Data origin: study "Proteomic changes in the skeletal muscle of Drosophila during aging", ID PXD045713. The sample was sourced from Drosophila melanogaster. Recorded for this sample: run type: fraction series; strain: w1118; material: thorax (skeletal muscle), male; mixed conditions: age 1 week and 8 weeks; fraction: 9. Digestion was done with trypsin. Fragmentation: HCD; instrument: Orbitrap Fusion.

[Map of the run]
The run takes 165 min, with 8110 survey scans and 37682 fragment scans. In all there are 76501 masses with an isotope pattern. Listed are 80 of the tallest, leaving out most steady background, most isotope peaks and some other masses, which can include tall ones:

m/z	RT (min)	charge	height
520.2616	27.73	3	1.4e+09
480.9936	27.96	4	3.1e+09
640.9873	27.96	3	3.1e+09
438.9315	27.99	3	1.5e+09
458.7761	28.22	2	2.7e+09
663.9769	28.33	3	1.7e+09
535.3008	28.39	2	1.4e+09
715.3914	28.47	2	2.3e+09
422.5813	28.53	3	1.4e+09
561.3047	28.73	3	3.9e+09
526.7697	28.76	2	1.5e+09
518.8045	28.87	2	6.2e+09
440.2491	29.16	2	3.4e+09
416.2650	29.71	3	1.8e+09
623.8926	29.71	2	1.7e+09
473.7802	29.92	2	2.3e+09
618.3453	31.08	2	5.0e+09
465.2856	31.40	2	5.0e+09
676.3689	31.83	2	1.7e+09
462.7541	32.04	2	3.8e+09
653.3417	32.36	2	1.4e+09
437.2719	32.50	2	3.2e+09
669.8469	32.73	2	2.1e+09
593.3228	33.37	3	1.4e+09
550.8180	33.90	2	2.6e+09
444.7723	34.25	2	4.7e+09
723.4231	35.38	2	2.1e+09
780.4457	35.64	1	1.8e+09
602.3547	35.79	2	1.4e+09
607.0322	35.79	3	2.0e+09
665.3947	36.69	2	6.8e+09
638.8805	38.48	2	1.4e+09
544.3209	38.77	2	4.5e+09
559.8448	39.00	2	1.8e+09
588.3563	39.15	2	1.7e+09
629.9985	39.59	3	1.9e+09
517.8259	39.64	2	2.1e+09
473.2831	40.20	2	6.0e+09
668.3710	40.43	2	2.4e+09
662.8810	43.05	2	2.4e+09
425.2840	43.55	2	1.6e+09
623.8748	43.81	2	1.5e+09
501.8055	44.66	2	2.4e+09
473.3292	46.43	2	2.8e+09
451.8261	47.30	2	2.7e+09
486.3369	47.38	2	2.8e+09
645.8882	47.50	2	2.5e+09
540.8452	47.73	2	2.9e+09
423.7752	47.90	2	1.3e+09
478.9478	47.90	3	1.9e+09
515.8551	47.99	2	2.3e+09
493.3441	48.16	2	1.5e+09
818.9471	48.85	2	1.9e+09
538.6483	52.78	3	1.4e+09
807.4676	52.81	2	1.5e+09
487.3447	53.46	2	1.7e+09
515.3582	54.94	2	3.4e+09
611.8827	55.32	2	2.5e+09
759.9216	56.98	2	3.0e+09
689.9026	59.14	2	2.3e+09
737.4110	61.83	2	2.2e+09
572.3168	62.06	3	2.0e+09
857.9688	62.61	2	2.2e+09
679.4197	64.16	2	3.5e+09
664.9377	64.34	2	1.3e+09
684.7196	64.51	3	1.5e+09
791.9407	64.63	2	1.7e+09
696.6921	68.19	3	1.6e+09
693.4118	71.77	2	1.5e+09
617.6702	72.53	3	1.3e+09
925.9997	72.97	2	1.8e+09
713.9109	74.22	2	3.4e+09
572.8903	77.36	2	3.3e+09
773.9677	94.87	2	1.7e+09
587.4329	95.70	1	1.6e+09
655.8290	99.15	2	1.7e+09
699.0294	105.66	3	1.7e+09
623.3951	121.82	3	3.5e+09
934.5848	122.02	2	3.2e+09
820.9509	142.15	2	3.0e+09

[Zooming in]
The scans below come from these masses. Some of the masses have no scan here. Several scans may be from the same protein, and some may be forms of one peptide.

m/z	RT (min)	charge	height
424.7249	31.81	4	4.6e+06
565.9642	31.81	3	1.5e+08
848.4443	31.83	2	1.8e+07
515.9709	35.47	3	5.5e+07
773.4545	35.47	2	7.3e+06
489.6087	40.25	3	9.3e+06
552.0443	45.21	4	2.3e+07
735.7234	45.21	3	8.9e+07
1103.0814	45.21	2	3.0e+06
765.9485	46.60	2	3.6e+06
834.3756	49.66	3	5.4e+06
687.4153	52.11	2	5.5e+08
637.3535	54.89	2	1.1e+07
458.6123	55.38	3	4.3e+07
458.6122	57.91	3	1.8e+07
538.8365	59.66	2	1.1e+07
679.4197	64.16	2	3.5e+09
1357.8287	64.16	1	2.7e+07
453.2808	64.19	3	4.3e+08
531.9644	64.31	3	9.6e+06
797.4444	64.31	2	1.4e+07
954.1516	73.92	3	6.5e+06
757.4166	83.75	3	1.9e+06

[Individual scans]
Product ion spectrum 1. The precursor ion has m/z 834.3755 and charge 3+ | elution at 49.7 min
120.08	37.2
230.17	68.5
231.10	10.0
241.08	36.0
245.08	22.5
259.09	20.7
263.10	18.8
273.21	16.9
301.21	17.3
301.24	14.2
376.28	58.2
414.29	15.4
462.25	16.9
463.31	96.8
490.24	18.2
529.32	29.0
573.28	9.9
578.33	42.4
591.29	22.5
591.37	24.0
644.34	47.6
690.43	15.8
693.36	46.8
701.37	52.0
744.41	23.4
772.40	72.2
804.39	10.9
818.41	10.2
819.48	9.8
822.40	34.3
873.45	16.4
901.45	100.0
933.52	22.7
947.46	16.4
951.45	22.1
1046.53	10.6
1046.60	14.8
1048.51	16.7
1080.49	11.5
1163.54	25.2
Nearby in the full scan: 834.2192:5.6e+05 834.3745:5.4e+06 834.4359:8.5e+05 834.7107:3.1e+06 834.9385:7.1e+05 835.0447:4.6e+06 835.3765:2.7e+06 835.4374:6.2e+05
Top candidate: (tmt)-AIDDGAEFDEEEEEDDSK(tmt)
Chance of being right: 99%
Source protein: ATP-dependent helicase brm (brm, P25439)
Peak labels:
120.08	37.2 <immonium F>
230.17	68.5 <cleaved tag>
231.10	10.0 <int(EE-CO)>
241.08	36.0 <int(EE-H2O)>
245.08	22.5 <int(DE)>
259.09	20.7 <int(EE)>
263.10	18.8 <int(FD)>
273.21	16.9 <a1>
301.21	17.3 <b1>
301.24	14.2 <?>
376.28	58.2 <y1>
414.29	15.4 <b2>
462.25	16.9 <?>
463.31	96.8 <y2>
490.24	18.2 <?>
529.32	29.0 <b3>
573.28	9.9 <?>
578.33	42.4 <y3>
591.29	22.5 <?>
591.37	24.0 <?>
644.34	47.6 <b4>
690.43	15.8 <?>
693.36	46.8 <y4>
701.37	52.0 <b5>
744.41	23.4 <a6>
772.40	72.2 <b6>
804.39	10.9 <y5-H2O>
818.41	10.2 <?>
819.48	9.8 <?>
822.40	34.3 <y5>
873.45	16.4 <a7>
901.45	100.0 <b7>
933.52	22.7 <?>
947.46	16.4 <?>
951.45	22.1 <y6>
1046.53	10.6 <?>
1046.60	14.8 <?>
1048.51	16.7 <b8>
1080.49	11.5 <y7>
1163.54	25.2 <b9>

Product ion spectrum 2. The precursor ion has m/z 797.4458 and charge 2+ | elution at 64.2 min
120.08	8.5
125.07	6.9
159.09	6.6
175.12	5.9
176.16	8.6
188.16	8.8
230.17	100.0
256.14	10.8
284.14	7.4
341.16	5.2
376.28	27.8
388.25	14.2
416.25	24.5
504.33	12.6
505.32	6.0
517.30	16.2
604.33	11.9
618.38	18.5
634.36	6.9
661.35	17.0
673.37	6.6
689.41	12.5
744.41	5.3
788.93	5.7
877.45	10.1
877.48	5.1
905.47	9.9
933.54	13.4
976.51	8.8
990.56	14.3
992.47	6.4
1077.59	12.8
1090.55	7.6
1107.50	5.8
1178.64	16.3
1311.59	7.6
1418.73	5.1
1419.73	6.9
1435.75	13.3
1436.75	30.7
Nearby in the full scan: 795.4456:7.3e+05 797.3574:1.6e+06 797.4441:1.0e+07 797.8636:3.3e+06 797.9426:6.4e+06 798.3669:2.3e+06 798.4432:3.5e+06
Top candidate: (tmt)-WTSGPFANQK(tmt)
Chance of being right: 99%
Source protein: Attacin-A (AttA, P45884) (or a close relative)
Peak labels:
120.08	8.5 <immonium F>
125.07	6.9 <?>
159.09	6.6 <immonium W>
175.12	5.9 <?>
176.16	8.6 <?>
188.16	8.8 <?>
230.17	100.0 <cleaved tag>
256.14	10.8 <?>
284.14	7.4 <?>
341.16	5.2 <?>
376.28	27.8 <y1>
388.25	14.2 <a1>
416.25	24.5 <b1>
504.33	12.6 <y2>
505.32	6.0 <?>
517.30	16.2 <b2>
604.33	11.9 <b3>
618.38	18.5 <y3>
634.36	6.9 <?>
661.35	17.0 <b4>
673.37	6.6 <?>
689.41	12.5 <y4>
744.41	5.3 <?>
788.93	5.7 <parent-NH3^2>
877.45	10.1 <?>
877.48	5.1 <a6>
905.47	9.9 <b6>
933.54	13.4 <y6>
976.51	8.8 <b7>
990.56	14.3 <y7>
992.47	6.4 <?>
1077.59	12.8 <y8>
1090.55	7.6 <b8>
1107.50	5.8 <?>
1178.64	16.3 <y9>
1311.59	7.6 <?>
1418.73	5.1 <?>
1419.73	6.9 <?>
1435.75	13.3 <?>
1436.75	30.7 <?>

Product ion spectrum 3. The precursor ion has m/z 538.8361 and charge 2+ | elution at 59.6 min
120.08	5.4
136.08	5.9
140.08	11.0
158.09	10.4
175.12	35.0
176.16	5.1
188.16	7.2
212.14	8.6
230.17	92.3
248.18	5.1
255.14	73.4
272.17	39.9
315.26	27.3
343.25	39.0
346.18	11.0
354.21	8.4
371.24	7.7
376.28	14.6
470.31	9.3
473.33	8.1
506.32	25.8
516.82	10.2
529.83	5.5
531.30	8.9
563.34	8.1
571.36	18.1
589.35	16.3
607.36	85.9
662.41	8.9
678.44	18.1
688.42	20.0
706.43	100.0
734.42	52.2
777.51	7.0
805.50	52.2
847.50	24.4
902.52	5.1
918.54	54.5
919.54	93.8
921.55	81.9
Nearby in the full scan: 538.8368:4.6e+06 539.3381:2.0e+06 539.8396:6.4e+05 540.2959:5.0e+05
Top candidate: (tmt)-LYTVVPR
Chance of being right: 99%
Source protein: Isoleucine--tRNA ligase, cytoplasmic (IleRS, Q8MSW0)
Peak labels:
120.08	5.4 <?>
136.08	5.9 <immonium Y>
140.08	11.0 <?>
158.09	10.4 <y1-NH3>
175.12	35.0 <y1>
176.16	5.1 <?>
188.16	7.2 <?>
212.14	8.6 <?>
230.17	92.3 <cleaved tag>
248.18	5.1 <?>
255.14	73.4 <y2-NH3>
272.17	39.9 <y2>
315.26	27.3 <a1>
343.25	39.0 <b1>
346.18	11.0 <?>
354.21	8.4 <y3-NH3>
371.24	7.7 <y3>
376.28	14.6 <?>
470.31	9.3 <y4>
473.33	8.1 <?>
506.32	25.8 <b2>
516.82	10.2 <?>
529.83	5.5 <parent-H2O^2>
531.30	8.9 <?>
563.34	8.1 <?>
571.36	18.1 <y5>
589.35	16.3 <b3-H2O>
607.36	85.9 <b3>
662.41	8.9 <?>
678.44	18.1 <a4>
688.42	20.0 <b4-H2O>
706.43	100.0 <b4>
734.42	52.2 <y6>
777.51	7.0 <a5>
805.50	52.2 <b5>
847.50	24.4 <?>
902.52	5.1 <?>
918.54	54.5 <?>
919.54	93.8 <?>
921.55	81.9 <?>

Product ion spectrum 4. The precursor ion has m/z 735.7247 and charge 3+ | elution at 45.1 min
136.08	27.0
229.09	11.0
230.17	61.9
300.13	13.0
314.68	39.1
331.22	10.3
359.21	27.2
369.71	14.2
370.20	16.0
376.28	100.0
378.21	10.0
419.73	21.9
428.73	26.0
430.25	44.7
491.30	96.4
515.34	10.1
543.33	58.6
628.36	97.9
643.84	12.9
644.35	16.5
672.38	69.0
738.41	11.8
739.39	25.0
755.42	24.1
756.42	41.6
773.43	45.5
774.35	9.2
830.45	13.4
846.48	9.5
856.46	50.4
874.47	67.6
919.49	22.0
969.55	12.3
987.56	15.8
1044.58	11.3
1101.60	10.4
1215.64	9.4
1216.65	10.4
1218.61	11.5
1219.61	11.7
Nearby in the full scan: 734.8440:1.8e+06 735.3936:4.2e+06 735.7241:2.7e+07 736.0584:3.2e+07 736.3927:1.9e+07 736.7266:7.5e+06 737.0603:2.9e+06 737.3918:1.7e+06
Top candidate: (tmt)-EAIETTIGGNAYQHDK(tmt)
Chance of being right: 99%
Source protein: Dynein light chain Tctex-type (Dlc90F, Q94524)
Peak labels:
136.08	27.0 <immonium Y>
229.09	11.0 <int(GGN)>
230.17	61.9 <cleaved tag>
300.13	13.0 <int(GGNA)>
314.68	39.1 <y3^2>
331.22	10.3 <a1>
359.21	27.2 <b1>
369.71	14.2 <y4-H2O^2>
370.20	16.0 <y4-NH3^2>
376.28	100.0 <y1>
378.21	10.0 <?>
419.73	21.9 <?>
428.73	26.0 <?>
430.25	44.7 <b2>
491.30	96.4 <y2>
515.34	10.1 <a3>
543.33	58.6 <b3>
628.36	97.9 <y3>
643.84	12.9 <?>
644.35	16.5 <?>
672.38	69.0 <b4>
738.41	11.8 <y4-H2O>
739.39	25.0 <y4-NH3>
755.42	24.1 <b5-H2O>
756.42	41.6 <y4>
773.43	45.5 <b5>
774.35	9.2 <?>
830.45	13.4 <?>
846.48	9.5 <a6>
856.46	50.4 <b6-H2O>
874.47	67.6 <b6>
919.49	22.0 <y5>
969.55	12.3 <b7-H2O>
987.56	15.8 <b7>
1044.58	11.3 <b8>
1101.60	10.4 <b9>
1215.64	9.4 <b10>
1216.65	10.4 <b10 13C>
1218.61	11.5 <y9>
1219.61	11.7 <y9 13C>

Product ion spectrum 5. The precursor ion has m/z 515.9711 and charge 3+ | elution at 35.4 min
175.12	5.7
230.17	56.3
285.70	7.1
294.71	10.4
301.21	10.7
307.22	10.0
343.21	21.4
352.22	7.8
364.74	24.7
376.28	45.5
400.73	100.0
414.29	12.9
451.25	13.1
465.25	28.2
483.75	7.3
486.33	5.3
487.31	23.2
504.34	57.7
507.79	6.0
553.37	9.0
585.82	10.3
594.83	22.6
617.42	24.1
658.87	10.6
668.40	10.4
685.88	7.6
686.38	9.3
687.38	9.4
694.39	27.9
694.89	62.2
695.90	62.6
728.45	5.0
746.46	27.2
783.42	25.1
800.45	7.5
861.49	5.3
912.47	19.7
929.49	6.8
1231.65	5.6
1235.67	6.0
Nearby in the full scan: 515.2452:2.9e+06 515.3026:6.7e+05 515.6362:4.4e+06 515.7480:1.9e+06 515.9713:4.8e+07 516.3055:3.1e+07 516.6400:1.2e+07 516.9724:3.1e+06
Top candidate: (tmt)-ALRDDEIQK(tmt)
Chance of being right: 99%
Source protein: Isoleucine--tRNA ligase, cytoplasmic (IleRS, Q8MSW0)
Peak labels:
175.12	5.7 <?>
230.17	56.3 <cleaved tag>
285.70	7.1 <b3^2>
294.71	10.4 <?>
301.21	10.7 <b1>
307.22	10.0 <?>
343.21	21.4 <b4^2>
352.22	7.8 <?>
364.74	24.7 <?>
376.28	45.5 <y1>
400.73	100.0 <b5^2>
414.29	12.9 <b2>
451.25	13.1 <?>
465.25	28.2 <b6^2>
483.75	7.3 <?>
486.33	5.3 <y2-H2O>
487.31	23.2 <y2-NH3>
504.34	57.7 <y2>
507.79	6.0 <?>
553.37	9.0 <b3-NH3>
585.82	10.3 <b8^2>
594.83	22.6 <?>
617.42	24.1 <y3>
658.87	10.6 <?>
668.40	10.4 <b4-NH3>
685.88	7.6 <?>
686.38	9.3 <?>
687.38	9.4 <?>
694.39	27.9 <?>
694.89	62.2 <?>
695.90	62.6 <?>
728.45	5.0 <y4-H2O>
746.46	27.2 <y4>
783.42	25.1 <b5-NH3>
800.45	7.5 <b5>
861.49	5.3 <y5>
912.47	19.7 <b6-NH3>
929.49	6.8 <b6>
1231.65	5.6 <?>
1235.67	6.0 <?>

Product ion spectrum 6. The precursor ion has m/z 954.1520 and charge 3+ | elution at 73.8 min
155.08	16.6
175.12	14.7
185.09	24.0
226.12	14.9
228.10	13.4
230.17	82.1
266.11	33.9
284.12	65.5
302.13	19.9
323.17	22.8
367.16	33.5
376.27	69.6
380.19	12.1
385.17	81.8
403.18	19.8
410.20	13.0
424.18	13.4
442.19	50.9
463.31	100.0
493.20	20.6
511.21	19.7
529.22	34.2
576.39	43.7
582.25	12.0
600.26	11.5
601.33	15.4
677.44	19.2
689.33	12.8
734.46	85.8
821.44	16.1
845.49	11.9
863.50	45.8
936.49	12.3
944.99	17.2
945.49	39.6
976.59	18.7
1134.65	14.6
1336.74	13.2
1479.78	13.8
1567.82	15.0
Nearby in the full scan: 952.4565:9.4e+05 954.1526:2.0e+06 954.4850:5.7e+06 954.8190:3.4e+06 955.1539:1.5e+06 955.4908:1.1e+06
Top candidate: (ac)-ASTTGSAPSLGPPQSGSGGSGTLEGTLSK(tmt)
Chance of being right: 90%
Source protein: Oxysterol-binding protein (CG1513-RA, D3DMG7)
Peak labels:
155.08	16.6 <int(GP)>
175.12	14.7 <?>
185.09	24.0 <int(PS)>
226.12	14.9 <int(PQ)>
228.10	13.4 <?>
230.17	82.1 <cleaved tag>
266.11	33.9 <?>
284.12	65.5 <b3-H2O>
302.13	19.9 <b3>
323.17	22.8 <int(PPQ)>
367.16	33.5 <?>
376.27	69.6 <y1>
380.19	12.1 <int(GPPQ)>
385.17	81.8 <b4-H2O>
403.18	19.8 <b4>
410.20	13.0 <int(PPQS)>
424.18	13.4 <?>
442.19	50.9 <b5-H2O>
463.31	100.0 <y2>
493.20	20.6 <?>
511.21	19.7 <?>
529.22	34.2 <b6-H2O>
576.39	43.7 <y3>
582.25	12.0 <?>
600.26	11.5 <b7-H2O>
601.33	15.4 <?>
677.44	19.2 <y4>
689.33	12.8 <?>
734.46	85.8 <y5>
821.44	16.1 <?>
845.49	11.9 <y6-H2O>
863.50	45.8 <y6>
936.49	12.3 <y18-NH3^2>
944.99	17.2 <y18^2>
945.49	39.6 <?>
976.59	18.7 <y7>
1134.65	14.6 <y9>
1336.74	13.2 <?>
1479.78	13.8 <y14>
1567.82	15.0 <?>

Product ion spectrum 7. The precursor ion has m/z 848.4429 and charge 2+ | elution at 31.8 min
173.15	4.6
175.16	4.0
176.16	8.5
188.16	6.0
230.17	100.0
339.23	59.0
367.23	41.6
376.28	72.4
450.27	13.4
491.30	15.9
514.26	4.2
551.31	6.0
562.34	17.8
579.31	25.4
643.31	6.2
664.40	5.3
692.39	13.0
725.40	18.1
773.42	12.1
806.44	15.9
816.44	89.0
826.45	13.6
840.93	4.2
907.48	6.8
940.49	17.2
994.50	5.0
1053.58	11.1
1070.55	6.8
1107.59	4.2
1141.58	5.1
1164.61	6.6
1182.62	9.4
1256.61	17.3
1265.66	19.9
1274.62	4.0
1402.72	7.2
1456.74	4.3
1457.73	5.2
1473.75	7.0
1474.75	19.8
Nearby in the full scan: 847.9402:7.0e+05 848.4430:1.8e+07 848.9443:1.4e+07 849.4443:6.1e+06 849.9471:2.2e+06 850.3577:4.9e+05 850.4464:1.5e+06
Top candidate: (tmt)-HM(ox)ELNTYADK(tmt)
Chance of being right: 99%
Source protein: Probable isocitrate dehydrogenase [NAD] subunit alpha, mitochondrial (Idh3a, Q9VWH4)
Peak labels:
173.15	4.6 <?>
175.16	4.0 <?>
176.16	8.5 <?>
188.16	6.0 <?>
230.17	100.0 <cleaved tag>
339.23	59.0 <a1>
367.23	41.6 <b1>
376.28	72.4 <y1>
450.27	13.4 <b2-CH4SO>
491.30	15.9 <y2>
514.26	4.2 <b2>
551.31	6.0 <?>
562.34	17.8 <y3>
579.31	25.4 <b3-CH4SO>
643.31	6.2 <b3>
664.40	5.3 <?>
692.39	13.0 <b4-CH4SO>
725.40	18.1 <y4>
773.42	12.1 <?>
806.44	15.9 <b5-CH4SO>
816.44	89.0 <parent-CH4SO^2>
826.45	13.6 <y5>
840.93	4.2 <?>
907.48	6.8 <b6-CH4SO>
940.49	17.2 <y6>
994.50	5.0 <?>
1053.58	11.1 <y7>
1070.55	6.8 <b7-CH4SO>
1107.59	4.2 <?>
1141.58	5.1 <b8-CH4SO>
1164.61	6.6 <y8-H2O>
1182.62	9.4 <y8>
1256.61	17.3 <b9-CH4SO>
1265.66	19.9 <y9-CH4SO>
1274.62	4.0 <?>
1402.72	7.2 <?>
1456.74	4.3 <?>
1457.73	5.2 <?>
1473.75	7.0 <?>
1474.75	19.8 <?>

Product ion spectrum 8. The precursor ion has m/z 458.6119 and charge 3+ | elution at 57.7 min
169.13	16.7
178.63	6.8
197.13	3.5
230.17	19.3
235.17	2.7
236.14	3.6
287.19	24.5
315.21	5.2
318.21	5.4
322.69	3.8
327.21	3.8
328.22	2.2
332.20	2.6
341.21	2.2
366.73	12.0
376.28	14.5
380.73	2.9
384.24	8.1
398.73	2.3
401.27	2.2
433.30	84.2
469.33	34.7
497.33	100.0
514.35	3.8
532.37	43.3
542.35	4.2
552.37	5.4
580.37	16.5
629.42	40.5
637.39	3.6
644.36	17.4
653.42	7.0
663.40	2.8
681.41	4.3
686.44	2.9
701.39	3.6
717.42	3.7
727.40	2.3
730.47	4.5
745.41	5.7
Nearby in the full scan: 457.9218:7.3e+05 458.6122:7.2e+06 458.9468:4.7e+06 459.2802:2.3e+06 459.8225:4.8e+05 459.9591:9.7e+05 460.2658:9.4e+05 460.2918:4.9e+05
Top candidate: (tmt)-GPLM(ox)TPVGK(tmt)
Chance of being right: 99%
Source protein: Probable isocitrate dehydrogenase [NAD] subunit alpha, mitochondrial (Idh3a, Q9VWH4)
Peak labels:
169.13	16.7 <int(PV-CO)>
178.63	6.8 <?>
197.13	3.5 <int(PV)>
230.17	19.3 <cleaved tag>
235.17	2.7 <?>
236.14	3.6 <?>
287.19	24.5 <b1>
315.21	5.2 <y4^2>
318.21	5.4 <?>
322.69	3.8 <?>
327.21	3.8 <?>
328.22	2.2 <?>
332.20	2.6 <?>
341.21	2.2 <?>
366.73	12.0 <?>
376.28	14.5 <y1>
380.73	2.9 <?>
384.24	8.1 <b2>
398.73	2.3 <?>
401.27	2.2 <?>
433.30	84.2 <y2>
469.33	34.7 <a3>
497.33	100.0 <b3>
514.35	3.8 <y3-H2O>
532.37	43.3 <y3>
542.35	4.2 <?>
552.37	5.4 <?>
580.37	16.5 <b4-CH4SO>
629.42	40.5 <y4>
637.39	3.6 <?>
644.36	17.4 <b4>
653.42	7.0 <?>
663.40	2.8 <?>
681.41	4.3 <b5-CH4SO>
686.44	2.9 <?>
701.39	3.6 <?>
717.42	3.7 <a5>
727.40	2.3 <b5-H2O>
730.47	4.5 <y5>
745.41	5.7 <b5>

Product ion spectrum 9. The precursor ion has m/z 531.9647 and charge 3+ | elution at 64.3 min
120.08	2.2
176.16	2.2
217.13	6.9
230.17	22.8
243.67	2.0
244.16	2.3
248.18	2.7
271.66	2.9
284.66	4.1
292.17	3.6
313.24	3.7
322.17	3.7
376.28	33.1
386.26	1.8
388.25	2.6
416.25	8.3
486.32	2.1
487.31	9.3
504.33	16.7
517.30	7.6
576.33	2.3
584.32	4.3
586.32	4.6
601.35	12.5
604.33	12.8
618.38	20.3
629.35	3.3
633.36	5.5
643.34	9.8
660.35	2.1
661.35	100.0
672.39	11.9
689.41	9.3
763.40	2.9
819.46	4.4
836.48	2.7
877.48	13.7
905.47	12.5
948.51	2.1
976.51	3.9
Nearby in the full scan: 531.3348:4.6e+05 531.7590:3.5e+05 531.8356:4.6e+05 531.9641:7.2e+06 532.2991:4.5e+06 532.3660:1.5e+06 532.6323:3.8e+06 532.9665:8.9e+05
Same neutral mass as scan 2, at another charge and at about the same time. The peaks in common include that scan's b3, b4, b6, b7, y1, y2, y3 and y4.
Top candidate: (tmt)-WTSGPFANQK(tmt)
Chance of being right: 99%
Source protein: Attacin-A (AttA, P45884) (or a close relative)
Peak labels:
120.08	2.2 <immonium F>
176.16	2.2 <?>
217.13	6.9 <?>
230.17	22.8 <cleaved tag>
243.67	2.0 <?>
244.16	2.3 <y2-NH3^2>
248.18	2.7 <?>
271.66	2.9 <?>
284.66	4.1 <?>
292.17	3.6 <?>
313.24	3.7 <?>
322.17	3.7 <?>
376.28	33.1 <y1>
386.26	1.8 <?>
388.25	2.6 <a1>
416.25	8.3 <b1>
486.32	2.1 <y2-H2O>
487.31	9.3 <y2-NH3>
504.33	16.7 <y2>
517.30	7.6 <b2>
576.33	2.3 <a3>
584.32	4.3 <?>
586.32	4.6 <b3-H2O>
601.35	12.5 <y3-NH3>
604.33	12.8 <b3>
618.38	20.3 <y3>
629.35	3.3 <?>
633.36	5.5 <a4>
643.34	9.8 <b4-H2O>
660.35	2.1 <?>
661.35	100.0 <b4>
672.39	11.9 <y4-NH3>
689.41	9.3 <y4>
763.40	2.9 <?>
819.46	4.4 <y5-NH3>
836.48	2.7 <y5>
877.48	13.7 <a6>
905.47	12.5 <b6>
948.51	2.1 <a7>
976.51	3.9 <b7>

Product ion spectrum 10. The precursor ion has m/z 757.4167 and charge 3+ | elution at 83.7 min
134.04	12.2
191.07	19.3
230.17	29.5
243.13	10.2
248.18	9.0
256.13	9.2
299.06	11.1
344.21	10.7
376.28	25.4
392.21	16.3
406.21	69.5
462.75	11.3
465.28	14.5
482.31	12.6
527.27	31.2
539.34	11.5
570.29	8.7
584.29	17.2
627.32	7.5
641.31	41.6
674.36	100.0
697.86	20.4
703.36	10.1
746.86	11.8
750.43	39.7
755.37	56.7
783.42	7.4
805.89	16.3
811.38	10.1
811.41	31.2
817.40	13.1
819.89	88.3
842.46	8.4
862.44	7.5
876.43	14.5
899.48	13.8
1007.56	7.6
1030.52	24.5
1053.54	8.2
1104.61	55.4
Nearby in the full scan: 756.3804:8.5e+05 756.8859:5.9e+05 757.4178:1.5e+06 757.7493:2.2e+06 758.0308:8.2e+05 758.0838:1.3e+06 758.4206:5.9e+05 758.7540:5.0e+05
Top candidate: (tmt)-ESIDHIEIPSAVPGNPPLR
Chance of being right: 90%
Source protein: Isoleucine--tRNA ligase, cytoplasmic (IleRS, Q8MSW0)
Peak labels:
134.04	12.2 <?>
191.07	19.3 <?>
230.17	29.5 <cleaved tag>
243.13	10.2 <int(IE)>
248.18	9.0 <?>
256.13	9.2 <int(PSA)>
299.06	11.1 <?>
344.21	10.7 <?>
376.28	25.4 <?>
392.21	16.3 <?>
406.21	69.5 <b5^2>
462.75	11.3 <b6^2>
465.28	14.5 <y4-NH3>
482.31	12.6 <y4>
527.27	31.2 <b7^2>
539.34	11.5 <?>
570.29	8.7 <?>
584.29	17.2 <?>
627.32	7.5 <?>
641.31	41.6 <?>
674.36	100.0 <b4>
697.86	20.4 <?>
703.36	10.1 <?>
746.86	11.8 <?>
750.43	39.7 <y7>
755.37	56.7 <?>
783.42	7.4 <a5>
805.89	16.3 <?>
811.38	10.1 <?>
811.41	31.2 <b5>
817.40	13.1 <?>
819.89	88.3 <?>
842.46	8.4 <?>
862.44	7.5 <?>
876.43	14.5 <?>
899.48	13.8 <?>
1007.56	7.6 <y10>
1030.52	24.5 <?>
1053.54	8.2 <b7>
1104.61	55.4 <y11>

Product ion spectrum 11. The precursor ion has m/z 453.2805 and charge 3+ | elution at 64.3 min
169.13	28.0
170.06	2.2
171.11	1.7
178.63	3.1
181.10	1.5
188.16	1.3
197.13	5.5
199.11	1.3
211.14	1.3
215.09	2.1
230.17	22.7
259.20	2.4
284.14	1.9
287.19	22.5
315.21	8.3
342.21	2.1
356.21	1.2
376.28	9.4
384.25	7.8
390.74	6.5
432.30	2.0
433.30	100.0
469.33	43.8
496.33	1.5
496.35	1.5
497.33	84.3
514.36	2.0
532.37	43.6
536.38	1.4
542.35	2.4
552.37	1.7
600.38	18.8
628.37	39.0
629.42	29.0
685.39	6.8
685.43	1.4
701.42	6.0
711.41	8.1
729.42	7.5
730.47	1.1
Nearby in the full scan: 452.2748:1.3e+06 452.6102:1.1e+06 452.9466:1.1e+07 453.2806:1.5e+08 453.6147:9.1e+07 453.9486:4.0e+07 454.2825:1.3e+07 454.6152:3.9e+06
Relative to scan 8, the neutral mass is about 15.99 Da lighter. The peaks in common include that scan's b2, b3, y1, y2, y3, y4, y4^2 and y5. Moved by the same mass: scan 8's b4 to 628.37, b5 to 729.42.
Top candidate: (tmt)-GPLMTPVGK(tmt)
Chance of being right: 99%
Source protein: Probable isocitrate dehydrogenase [NAD] subunit alpha, mitochondrial (Idh3a, Q9VWH4)
Peak labels:
169.13	28.0 <int(PV-CO)>
170.06	2.2 <?>
171.11	1.7 <int(TP-CO)>
178.63	3.1 <?>
181.10	1.5 <int(TP-H2O)>
188.16	1.3 <?>
197.13	5.5 <int(PV)>
199.11	1.3 <int(TP)>
211.14	1.3 <int(PL)>
215.09	2.1 <?>
230.17	22.7 <cleaved tag>
259.20	2.4 <a1>
284.14	1.9 <?>
287.19	22.5 <b1>
315.21	8.3 <y4^2>
342.21	2.1 <?>
356.21	1.2 <?>
376.28	9.4 <y1>
384.25	7.8 <b2>
390.74	6.5 <?>
432.30	2.0 <?>
433.30	100.0 <y2>
469.33	43.8 <a3>
496.33	1.5 <?>
496.35	1.5 <?>
497.33	84.3 <b3>
514.36	2.0 <y3-H2O>
532.37	43.6 <y3>
536.38	1.4 <?>
542.35	2.4 <?>
552.37	1.7 <?>
600.38	18.8 <a4>
628.37	39.0 <b4>
629.42	29.0 <y4>
685.39	6.8 <?>
685.43	1.4 <?>
701.42	6.0 <a5>
711.41	8.1 <b5-H2O>
729.42	7.5 <b5>
730.47	1.1 <y5>

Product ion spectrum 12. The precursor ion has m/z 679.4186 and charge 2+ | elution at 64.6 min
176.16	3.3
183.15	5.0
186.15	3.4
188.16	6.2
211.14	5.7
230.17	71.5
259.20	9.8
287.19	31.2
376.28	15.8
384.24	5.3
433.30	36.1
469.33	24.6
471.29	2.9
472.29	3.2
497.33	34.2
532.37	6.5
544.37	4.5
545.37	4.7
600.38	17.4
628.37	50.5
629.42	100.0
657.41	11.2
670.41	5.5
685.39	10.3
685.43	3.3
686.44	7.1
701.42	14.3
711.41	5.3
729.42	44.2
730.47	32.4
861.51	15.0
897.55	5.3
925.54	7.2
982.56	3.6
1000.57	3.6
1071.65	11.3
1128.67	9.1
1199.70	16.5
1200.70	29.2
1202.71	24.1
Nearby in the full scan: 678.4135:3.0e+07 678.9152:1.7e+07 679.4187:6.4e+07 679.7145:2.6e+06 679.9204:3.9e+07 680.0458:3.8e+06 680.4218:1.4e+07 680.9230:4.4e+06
The same neutral mass as scan 11, in a different charge state and at about the same time. Shared peaks include that scan's b3, b4, b5, y1, y2, y3, y4 and y5.
Top candidate: (tmt)-GPLMTPVGK(tmt)
Chance of being right: 99%
Source protein: Probable isocitrate dehydrogenase [NAD] subunit alpha, mitochondrial (Idh3a, Q9VWH4)
Peak labels:
176.16	3.3 <?>
183.15	5.0 <int(PL-CO)>
186.15	3.4 <?>
188.16	6.2 <?>
211.14	5.7 <int(PL)>
230.17	71.5 <cleaved tag>
259.20	9.8 <a1>
287.19	31.2 <b1>
376.28	15.8 <y1>
384.24	5.3 <b2>
433.30	36.1 <y2>
469.33	24.6 <a3>
471.29	2.9 <?>
472.29	3.2 <?>
497.33	34.2 <b3>
532.37	6.5 <y3>
544.37	4.5 <?>
545.37	4.7 <?>
600.38	17.4 <a4>
628.37	50.5 <b4>
629.42	100.0 <y4>
657.41	11.2 <?>
670.41	5.5 <parent-H2O^2>
685.39	10.3 <?>
685.43	3.3 <?>
686.44	7.1 <?>
701.42	14.3 <a5>
711.41	5.3 <b5-H2O>
729.42	44.2 <b5>
730.47	32.4 <y5>
861.51	15.0 <y6>
897.55	5.3 <a7>
925.54	7.2 <b7>
982.56	3.6 <b8>
1000.57	3.6 <?>
1071.65	11.3 <y8>
1128.67	9.1 <?>
1199.70	16.5 <?>
1200.70	29.2 <?>
1202.71	24.1 <?>

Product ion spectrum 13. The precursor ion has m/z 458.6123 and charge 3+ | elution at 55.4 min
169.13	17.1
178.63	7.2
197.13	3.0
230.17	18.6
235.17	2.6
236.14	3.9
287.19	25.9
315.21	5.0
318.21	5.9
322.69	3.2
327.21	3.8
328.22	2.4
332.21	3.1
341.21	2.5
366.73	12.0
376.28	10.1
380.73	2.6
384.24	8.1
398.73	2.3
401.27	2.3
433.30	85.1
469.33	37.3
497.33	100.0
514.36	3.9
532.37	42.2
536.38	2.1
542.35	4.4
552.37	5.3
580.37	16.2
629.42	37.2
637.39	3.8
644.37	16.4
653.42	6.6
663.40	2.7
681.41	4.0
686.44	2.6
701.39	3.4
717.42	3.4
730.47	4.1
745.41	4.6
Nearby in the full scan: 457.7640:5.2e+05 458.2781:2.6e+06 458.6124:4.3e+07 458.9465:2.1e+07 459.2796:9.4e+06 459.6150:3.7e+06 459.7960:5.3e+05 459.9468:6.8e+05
The same precursor as scan 8, but 2 min earlier. Recurring here: that scan's b4, b5, y1, y2, y3, y4, y4^2 and y5.
Top candidate: (tmt)-GPLM(ox)TPVGK(tmt)
Chance of being right: 99%
Source protein: Probable isocitrate dehydrogenase [NAD] subunit alpha, mitochondrial (Idh3a, Q9VWH4)
Peak labels:
169.13	17.1 <int(PV-CO)>
178.63	7.2 <?>
197.13	3.0 <int(PV)>
230.17	18.6 <cleaved tag>
235.17	2.6 <?>
236.14	3.9 <?>
287.19	25.9 <b1>
315.21	5.0 <y4^2>
318.21	5.9 <?>
322.69	3.2 <?>
327.21	3.8 <?>
328.22	2.4 <?>
332.21	3.1 <?>
341.21	2.5 <?>
366.73	12.0 <?>
376.28	10.1 <y1>
380.73	2.6 <?>
384.24	8.1 <b2>
398.73	2.3 <?>
401.27	2.3 <?>
433.30	85.1 <y2>
469.33	37.3 <a3>
497.33	100.0 <b3>
514.36	3.9 <y3-H2O>
532.37	42.2 <y3>
536.38	2.1 <?>
542.35	4.4 <?>
552.37	5.3 <?>
580.37	16.2 <b4-CH4SO>
629.42	37.2 <y4>
637.39	3.8 <?>
644.37	16.4 <b4>
653.42	6.6 <?>
663.40	2.7 <?>
681.41	4.0 <b5-CH4SO>
686.44	2.6 <?>
701.39	3.4 <?>
717.42	3.4 <a5>
730.47	4.1 <y5>
745.41	4.6 <b5>

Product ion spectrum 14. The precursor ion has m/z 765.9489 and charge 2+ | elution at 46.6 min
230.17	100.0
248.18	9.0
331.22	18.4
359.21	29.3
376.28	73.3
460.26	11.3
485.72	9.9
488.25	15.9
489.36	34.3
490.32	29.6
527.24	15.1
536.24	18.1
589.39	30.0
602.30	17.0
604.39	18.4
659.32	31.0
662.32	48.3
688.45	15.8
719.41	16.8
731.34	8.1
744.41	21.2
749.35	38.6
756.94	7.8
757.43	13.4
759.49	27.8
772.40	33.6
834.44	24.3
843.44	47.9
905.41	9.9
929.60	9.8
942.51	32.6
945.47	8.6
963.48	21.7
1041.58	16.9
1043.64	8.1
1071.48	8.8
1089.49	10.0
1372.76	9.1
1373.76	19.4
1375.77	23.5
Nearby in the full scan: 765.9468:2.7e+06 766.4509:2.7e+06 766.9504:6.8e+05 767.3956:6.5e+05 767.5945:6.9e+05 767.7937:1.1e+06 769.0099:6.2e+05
Top candidate: (tmt)-EENGIAVVNK(tmt)
Chance of being right: 99%
Source protein: Phosphatidylinositol 4-kinase alpha (Pi4KIIIalpha, Q9U1K8)
Peak labels:
230.17	100.0 <cleaved tag>
248.18	9.0 <?>
331.22	18.4 <a1>
359.21	29.3 <b1>
376.28	73.3 <y1>
460.26	11.3 <a2>
485.72	9.9 <?>
488.25	15.9 <b2>
489.36	34.3 <?>
490.32	29.6 <y2>
527.24	15.1 <?>
536.24	18.1 <?>
589.39	30.0 <y3>
602.30	17.0 <b3>
604.39	18.4 <?>
659.32	31.0 <b4>
662.32	48.3 <?>
688.45	15.8 <y4>
719.41	16.8 <?>
731.34	8.1 <?>
744.41	21.2 <a5>
749.35	38.6 <?>
756.94	7.8 <parent-H2O^2>
757.43	13.4 <parent-NH3^2>
759.49	27.8 <y5>
772.40	33.6 <b5>
834.44	24.3 <?>
843.44	47.9 <b6>
905.41	9.9 <?>
929.60	9.8 <y7>
942.51	32.6 <b7>
945.47	8.6 <?>
963.48	21.7 <?>
1041.58	16.9 <b8>
1043.64	8.1 <y8>
1071.48	8.8 <?>
1089.49	10.0 <?>
1372.76	9.1 <?>
1373.76	19.4 <?>
1375.77	23.5 <?>

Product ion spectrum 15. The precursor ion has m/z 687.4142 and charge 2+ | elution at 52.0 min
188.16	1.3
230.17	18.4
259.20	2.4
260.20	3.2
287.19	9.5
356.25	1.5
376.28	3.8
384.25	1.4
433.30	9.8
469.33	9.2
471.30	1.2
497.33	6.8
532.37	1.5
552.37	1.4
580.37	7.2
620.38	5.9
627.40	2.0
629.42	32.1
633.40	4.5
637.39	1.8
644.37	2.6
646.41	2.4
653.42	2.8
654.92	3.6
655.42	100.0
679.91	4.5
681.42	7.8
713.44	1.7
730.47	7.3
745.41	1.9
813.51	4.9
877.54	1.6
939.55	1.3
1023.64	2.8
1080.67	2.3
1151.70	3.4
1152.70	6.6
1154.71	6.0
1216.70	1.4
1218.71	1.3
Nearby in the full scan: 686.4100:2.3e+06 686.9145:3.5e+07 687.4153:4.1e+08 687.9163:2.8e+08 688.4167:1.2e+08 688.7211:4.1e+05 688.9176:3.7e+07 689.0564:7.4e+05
Same neutral mass as scan 8, at another charge, but 6 min earlier. Shared peaks include that scan's b3, b4, b5, y1, y2, y3, y4 and y5.
Top candidate: (tmt)-GPLM(ox)TPVGK(tmt)
Chance of being right: 99%
Source protein: Probable isocitrate dehydrogenase [NAD] subunit alpha, mitochondrial (Idh3a, Q9VWH4)
Peak labels:
188.16	1.3 <?>
230.17	18.4 <cleaved tag>
259.20	2.4 <a1>
260.20	3.2 <?>
287.19	9.5 <b1>
356.25	1.5 <a2>
376.28	3.8 <y1>
384.25	1.4 <b2>
433.30	9.8 <y2>
469.33	9.2 <a3>
471.30	1.2 <?>
497.33	6.8 <b3>
532.37	1.5 <y3>
552.37	1.4 <?>
580.37	7.2 <b4-CH4SO>
620.38	5.9 <?>
627.40	2.0 <?>
629.42	32.1 <y4>
633.40	4.5 <?>
637.39	1.8 <?>
644.37	2.6 <b4>
646.41	2.4 <?>
653.42	2.8 <?>
654.92	3.6 <?>
655.42	100.0 <parent-CH4SO^2>
679.91	4.5 <?>
681.42	7.8 <b5-CH4SO>
713.44	1.7 <y5-NH3>
730.47	7.3 <y5>
745.41	1.9 <b5>
813.51	4.9 <y6-CH4SO>
877.54	1.6 <b7-CH4SO>
939.55	1.3 <?>
1023.64	2.8 <y8-CH4SO>
1080.67	2.3 <?>
1151.70	3.4 <?>
1152.70	6.6 <?>
1154.71	6.0 <?>
1216.70	1.4 <?>
1218.71	1.3 <?>

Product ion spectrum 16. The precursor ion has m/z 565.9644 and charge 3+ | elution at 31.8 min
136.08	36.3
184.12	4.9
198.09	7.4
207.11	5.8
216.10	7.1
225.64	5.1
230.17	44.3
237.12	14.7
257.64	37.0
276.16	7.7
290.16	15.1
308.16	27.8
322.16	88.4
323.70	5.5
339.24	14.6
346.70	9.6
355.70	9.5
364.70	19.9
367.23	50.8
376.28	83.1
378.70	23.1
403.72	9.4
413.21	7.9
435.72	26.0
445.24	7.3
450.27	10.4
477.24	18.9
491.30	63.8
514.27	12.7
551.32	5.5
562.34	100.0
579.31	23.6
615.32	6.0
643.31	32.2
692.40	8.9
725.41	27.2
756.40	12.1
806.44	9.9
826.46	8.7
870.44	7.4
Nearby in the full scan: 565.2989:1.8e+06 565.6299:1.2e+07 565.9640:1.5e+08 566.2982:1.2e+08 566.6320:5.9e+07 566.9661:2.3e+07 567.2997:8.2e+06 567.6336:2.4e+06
Same neutral mass as scan 7, in a different charge state and at about the same time. Shared peaks include that scan's b1, b2, b3, y1, y2, y3, y4 and y5.
Top candidate: (tmt)-HM(ox)ELNTYADK(tmt)
Chance of being right: 99%
Source protein: Probable isocitrate dehydrogenase [NAD] subunit alpha, mitochondrial (Idh3a, Q9VWH4)
Peak labels:
136.08	36.3 <immonium Y>
184.12	4.9 <b1^2>
198.09	7.4 <int(NT-H2O)>
207.11	5.8 <?>
216.10	7.1 <int(NT)>
225.64	5.1 <?>
230.17	44.3 <cleaved tag>
237.12	14.7 <?>
257.64	37.0 <b2^2>
276.16	7.7 <?>
290.16	15.1 <?>
308.16	27.8 <?>
322.16	88.4 <b3^2>
323.70	5.5 <?>
339.24	14.6 <a1>
346.70	9.6 <?>
355.70	9.5 <?>
364.70	19.9 <?>
367.23	50.8 <b1>
376.28	83.1 <y1>
378.70	23.1 <b4^2>
403.72	9.4 <?>
413.21	7.9 <?>
435.72	26.0 <b5^2>
445.24	7.3 <?>
450.27	10.4 <b2-CH4SO>
477.24	18.9 <b6-H2O^2>
491.30	63.8 <y2>
514.27	12.7 <b2>
551.32	5.5 <?>
562.34	100.0 <y3>
579.31	23.6 <b3-CH4SO>
615.32	6.0 <a3>
643.31	32.2 <b3>
692.40	8.9 <b4-CH4SO>
725.41	27.2 <y4>
756.40	12.1 <b4>
806.44	9.9 <b5-CH4SO>
826.46	8.7 <y5>
870.44	7.4 <b5>

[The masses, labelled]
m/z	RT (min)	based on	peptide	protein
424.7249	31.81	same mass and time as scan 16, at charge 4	(tmt)-HM(ox)ELNTYADK(tmt)	Idh3a
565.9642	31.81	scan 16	(tmt)-HM(ox)ELNTYADK(tmt)	Idh3a
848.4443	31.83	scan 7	(tmt)-HM(ox)ELNTYADK(tmt)	Idh3a
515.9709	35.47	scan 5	(tmt)-ALRDDEIQK(tmt)	IleRS
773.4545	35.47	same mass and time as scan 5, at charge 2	(tmt)-ALRDDEIQK(tmt)	IleRS
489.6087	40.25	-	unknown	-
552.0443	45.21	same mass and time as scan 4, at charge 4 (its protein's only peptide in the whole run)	(tmt)-EAIETTIGGNAYQHDK(tmt)	Dlc90F (rests on one peptide)
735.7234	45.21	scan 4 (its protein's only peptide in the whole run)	(tmt)-EAIETTIGGNAYQHDK(tmt)	Dlc90F (rests on one peptide)
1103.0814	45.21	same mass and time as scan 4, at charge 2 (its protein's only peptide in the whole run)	(tmt)-EAIETTIGGNAYQHDK(tmt)	Dlc90F (rests on one peptide)
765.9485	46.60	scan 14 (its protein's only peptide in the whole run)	(tmt)-EENGIAVVNK(tmt)	Pi4KIIIalpha (rests on one peptide)
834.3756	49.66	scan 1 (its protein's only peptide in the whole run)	(tmt)-AIDDGAEFDEEEEEDDSK(tmt)	brm (rests on one peptide)
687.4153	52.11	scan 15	(tmt)-GPLM(ox)TPVGK(tmt)	Idh3a
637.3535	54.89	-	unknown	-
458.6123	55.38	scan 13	(tmt)-GPLM(ox)TPVGK(tmt)	Idh3a
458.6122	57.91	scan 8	(tmt)-GPLM(ox)TPVGK(tmt)	Idh3a
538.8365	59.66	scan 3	(tmt)-LYTVVPR	IleRS
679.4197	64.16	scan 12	(tmt)-GPLMTPVGK(tmt)	Idh3a
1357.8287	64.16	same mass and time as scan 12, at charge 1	(tmt)-GPLMTPVGK(tmt)	Idh3a
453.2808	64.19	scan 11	(tmt)-GPLMTPVGK(tmt)	Idh3a
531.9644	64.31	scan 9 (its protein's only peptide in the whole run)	(tmt)-WTSGPFANQK(tmt)	AttA (or a close relative) (rests on one peptide)
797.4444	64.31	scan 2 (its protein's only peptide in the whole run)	(tmt)-WTSGPFANQK(tmt)	AttA (or a close relative) (rests on one peptide)
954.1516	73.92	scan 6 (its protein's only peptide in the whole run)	(ac)-ASTTGSAPSLGPPQSGSGGSGTLEGTLSK(tmt)	Oxysterol-binding protein (D3DMG7) (rests on one peptide)
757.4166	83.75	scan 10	(tmt)-ESIDHIEIPSAVPGNPPLR	IleRS

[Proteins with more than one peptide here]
- Scans 3, 5 and 10: 3 peptides of Isoleucine--tRNA ligase, cytoplasmic (IleRS, Q8MSW0). These scans cover residues 510-528, 732-738 and 932-940 of its 1229 residues.
- Scans 7, 8, 11, 12, 13, 15 and 16: 2 peptides of Probable isocitrate dehydrogenase [NAD] subunit alpha, mitochondrial (Idh3a, Q9VWH4). These scans cover residues 113-121 and 332-341 of its 377 residues.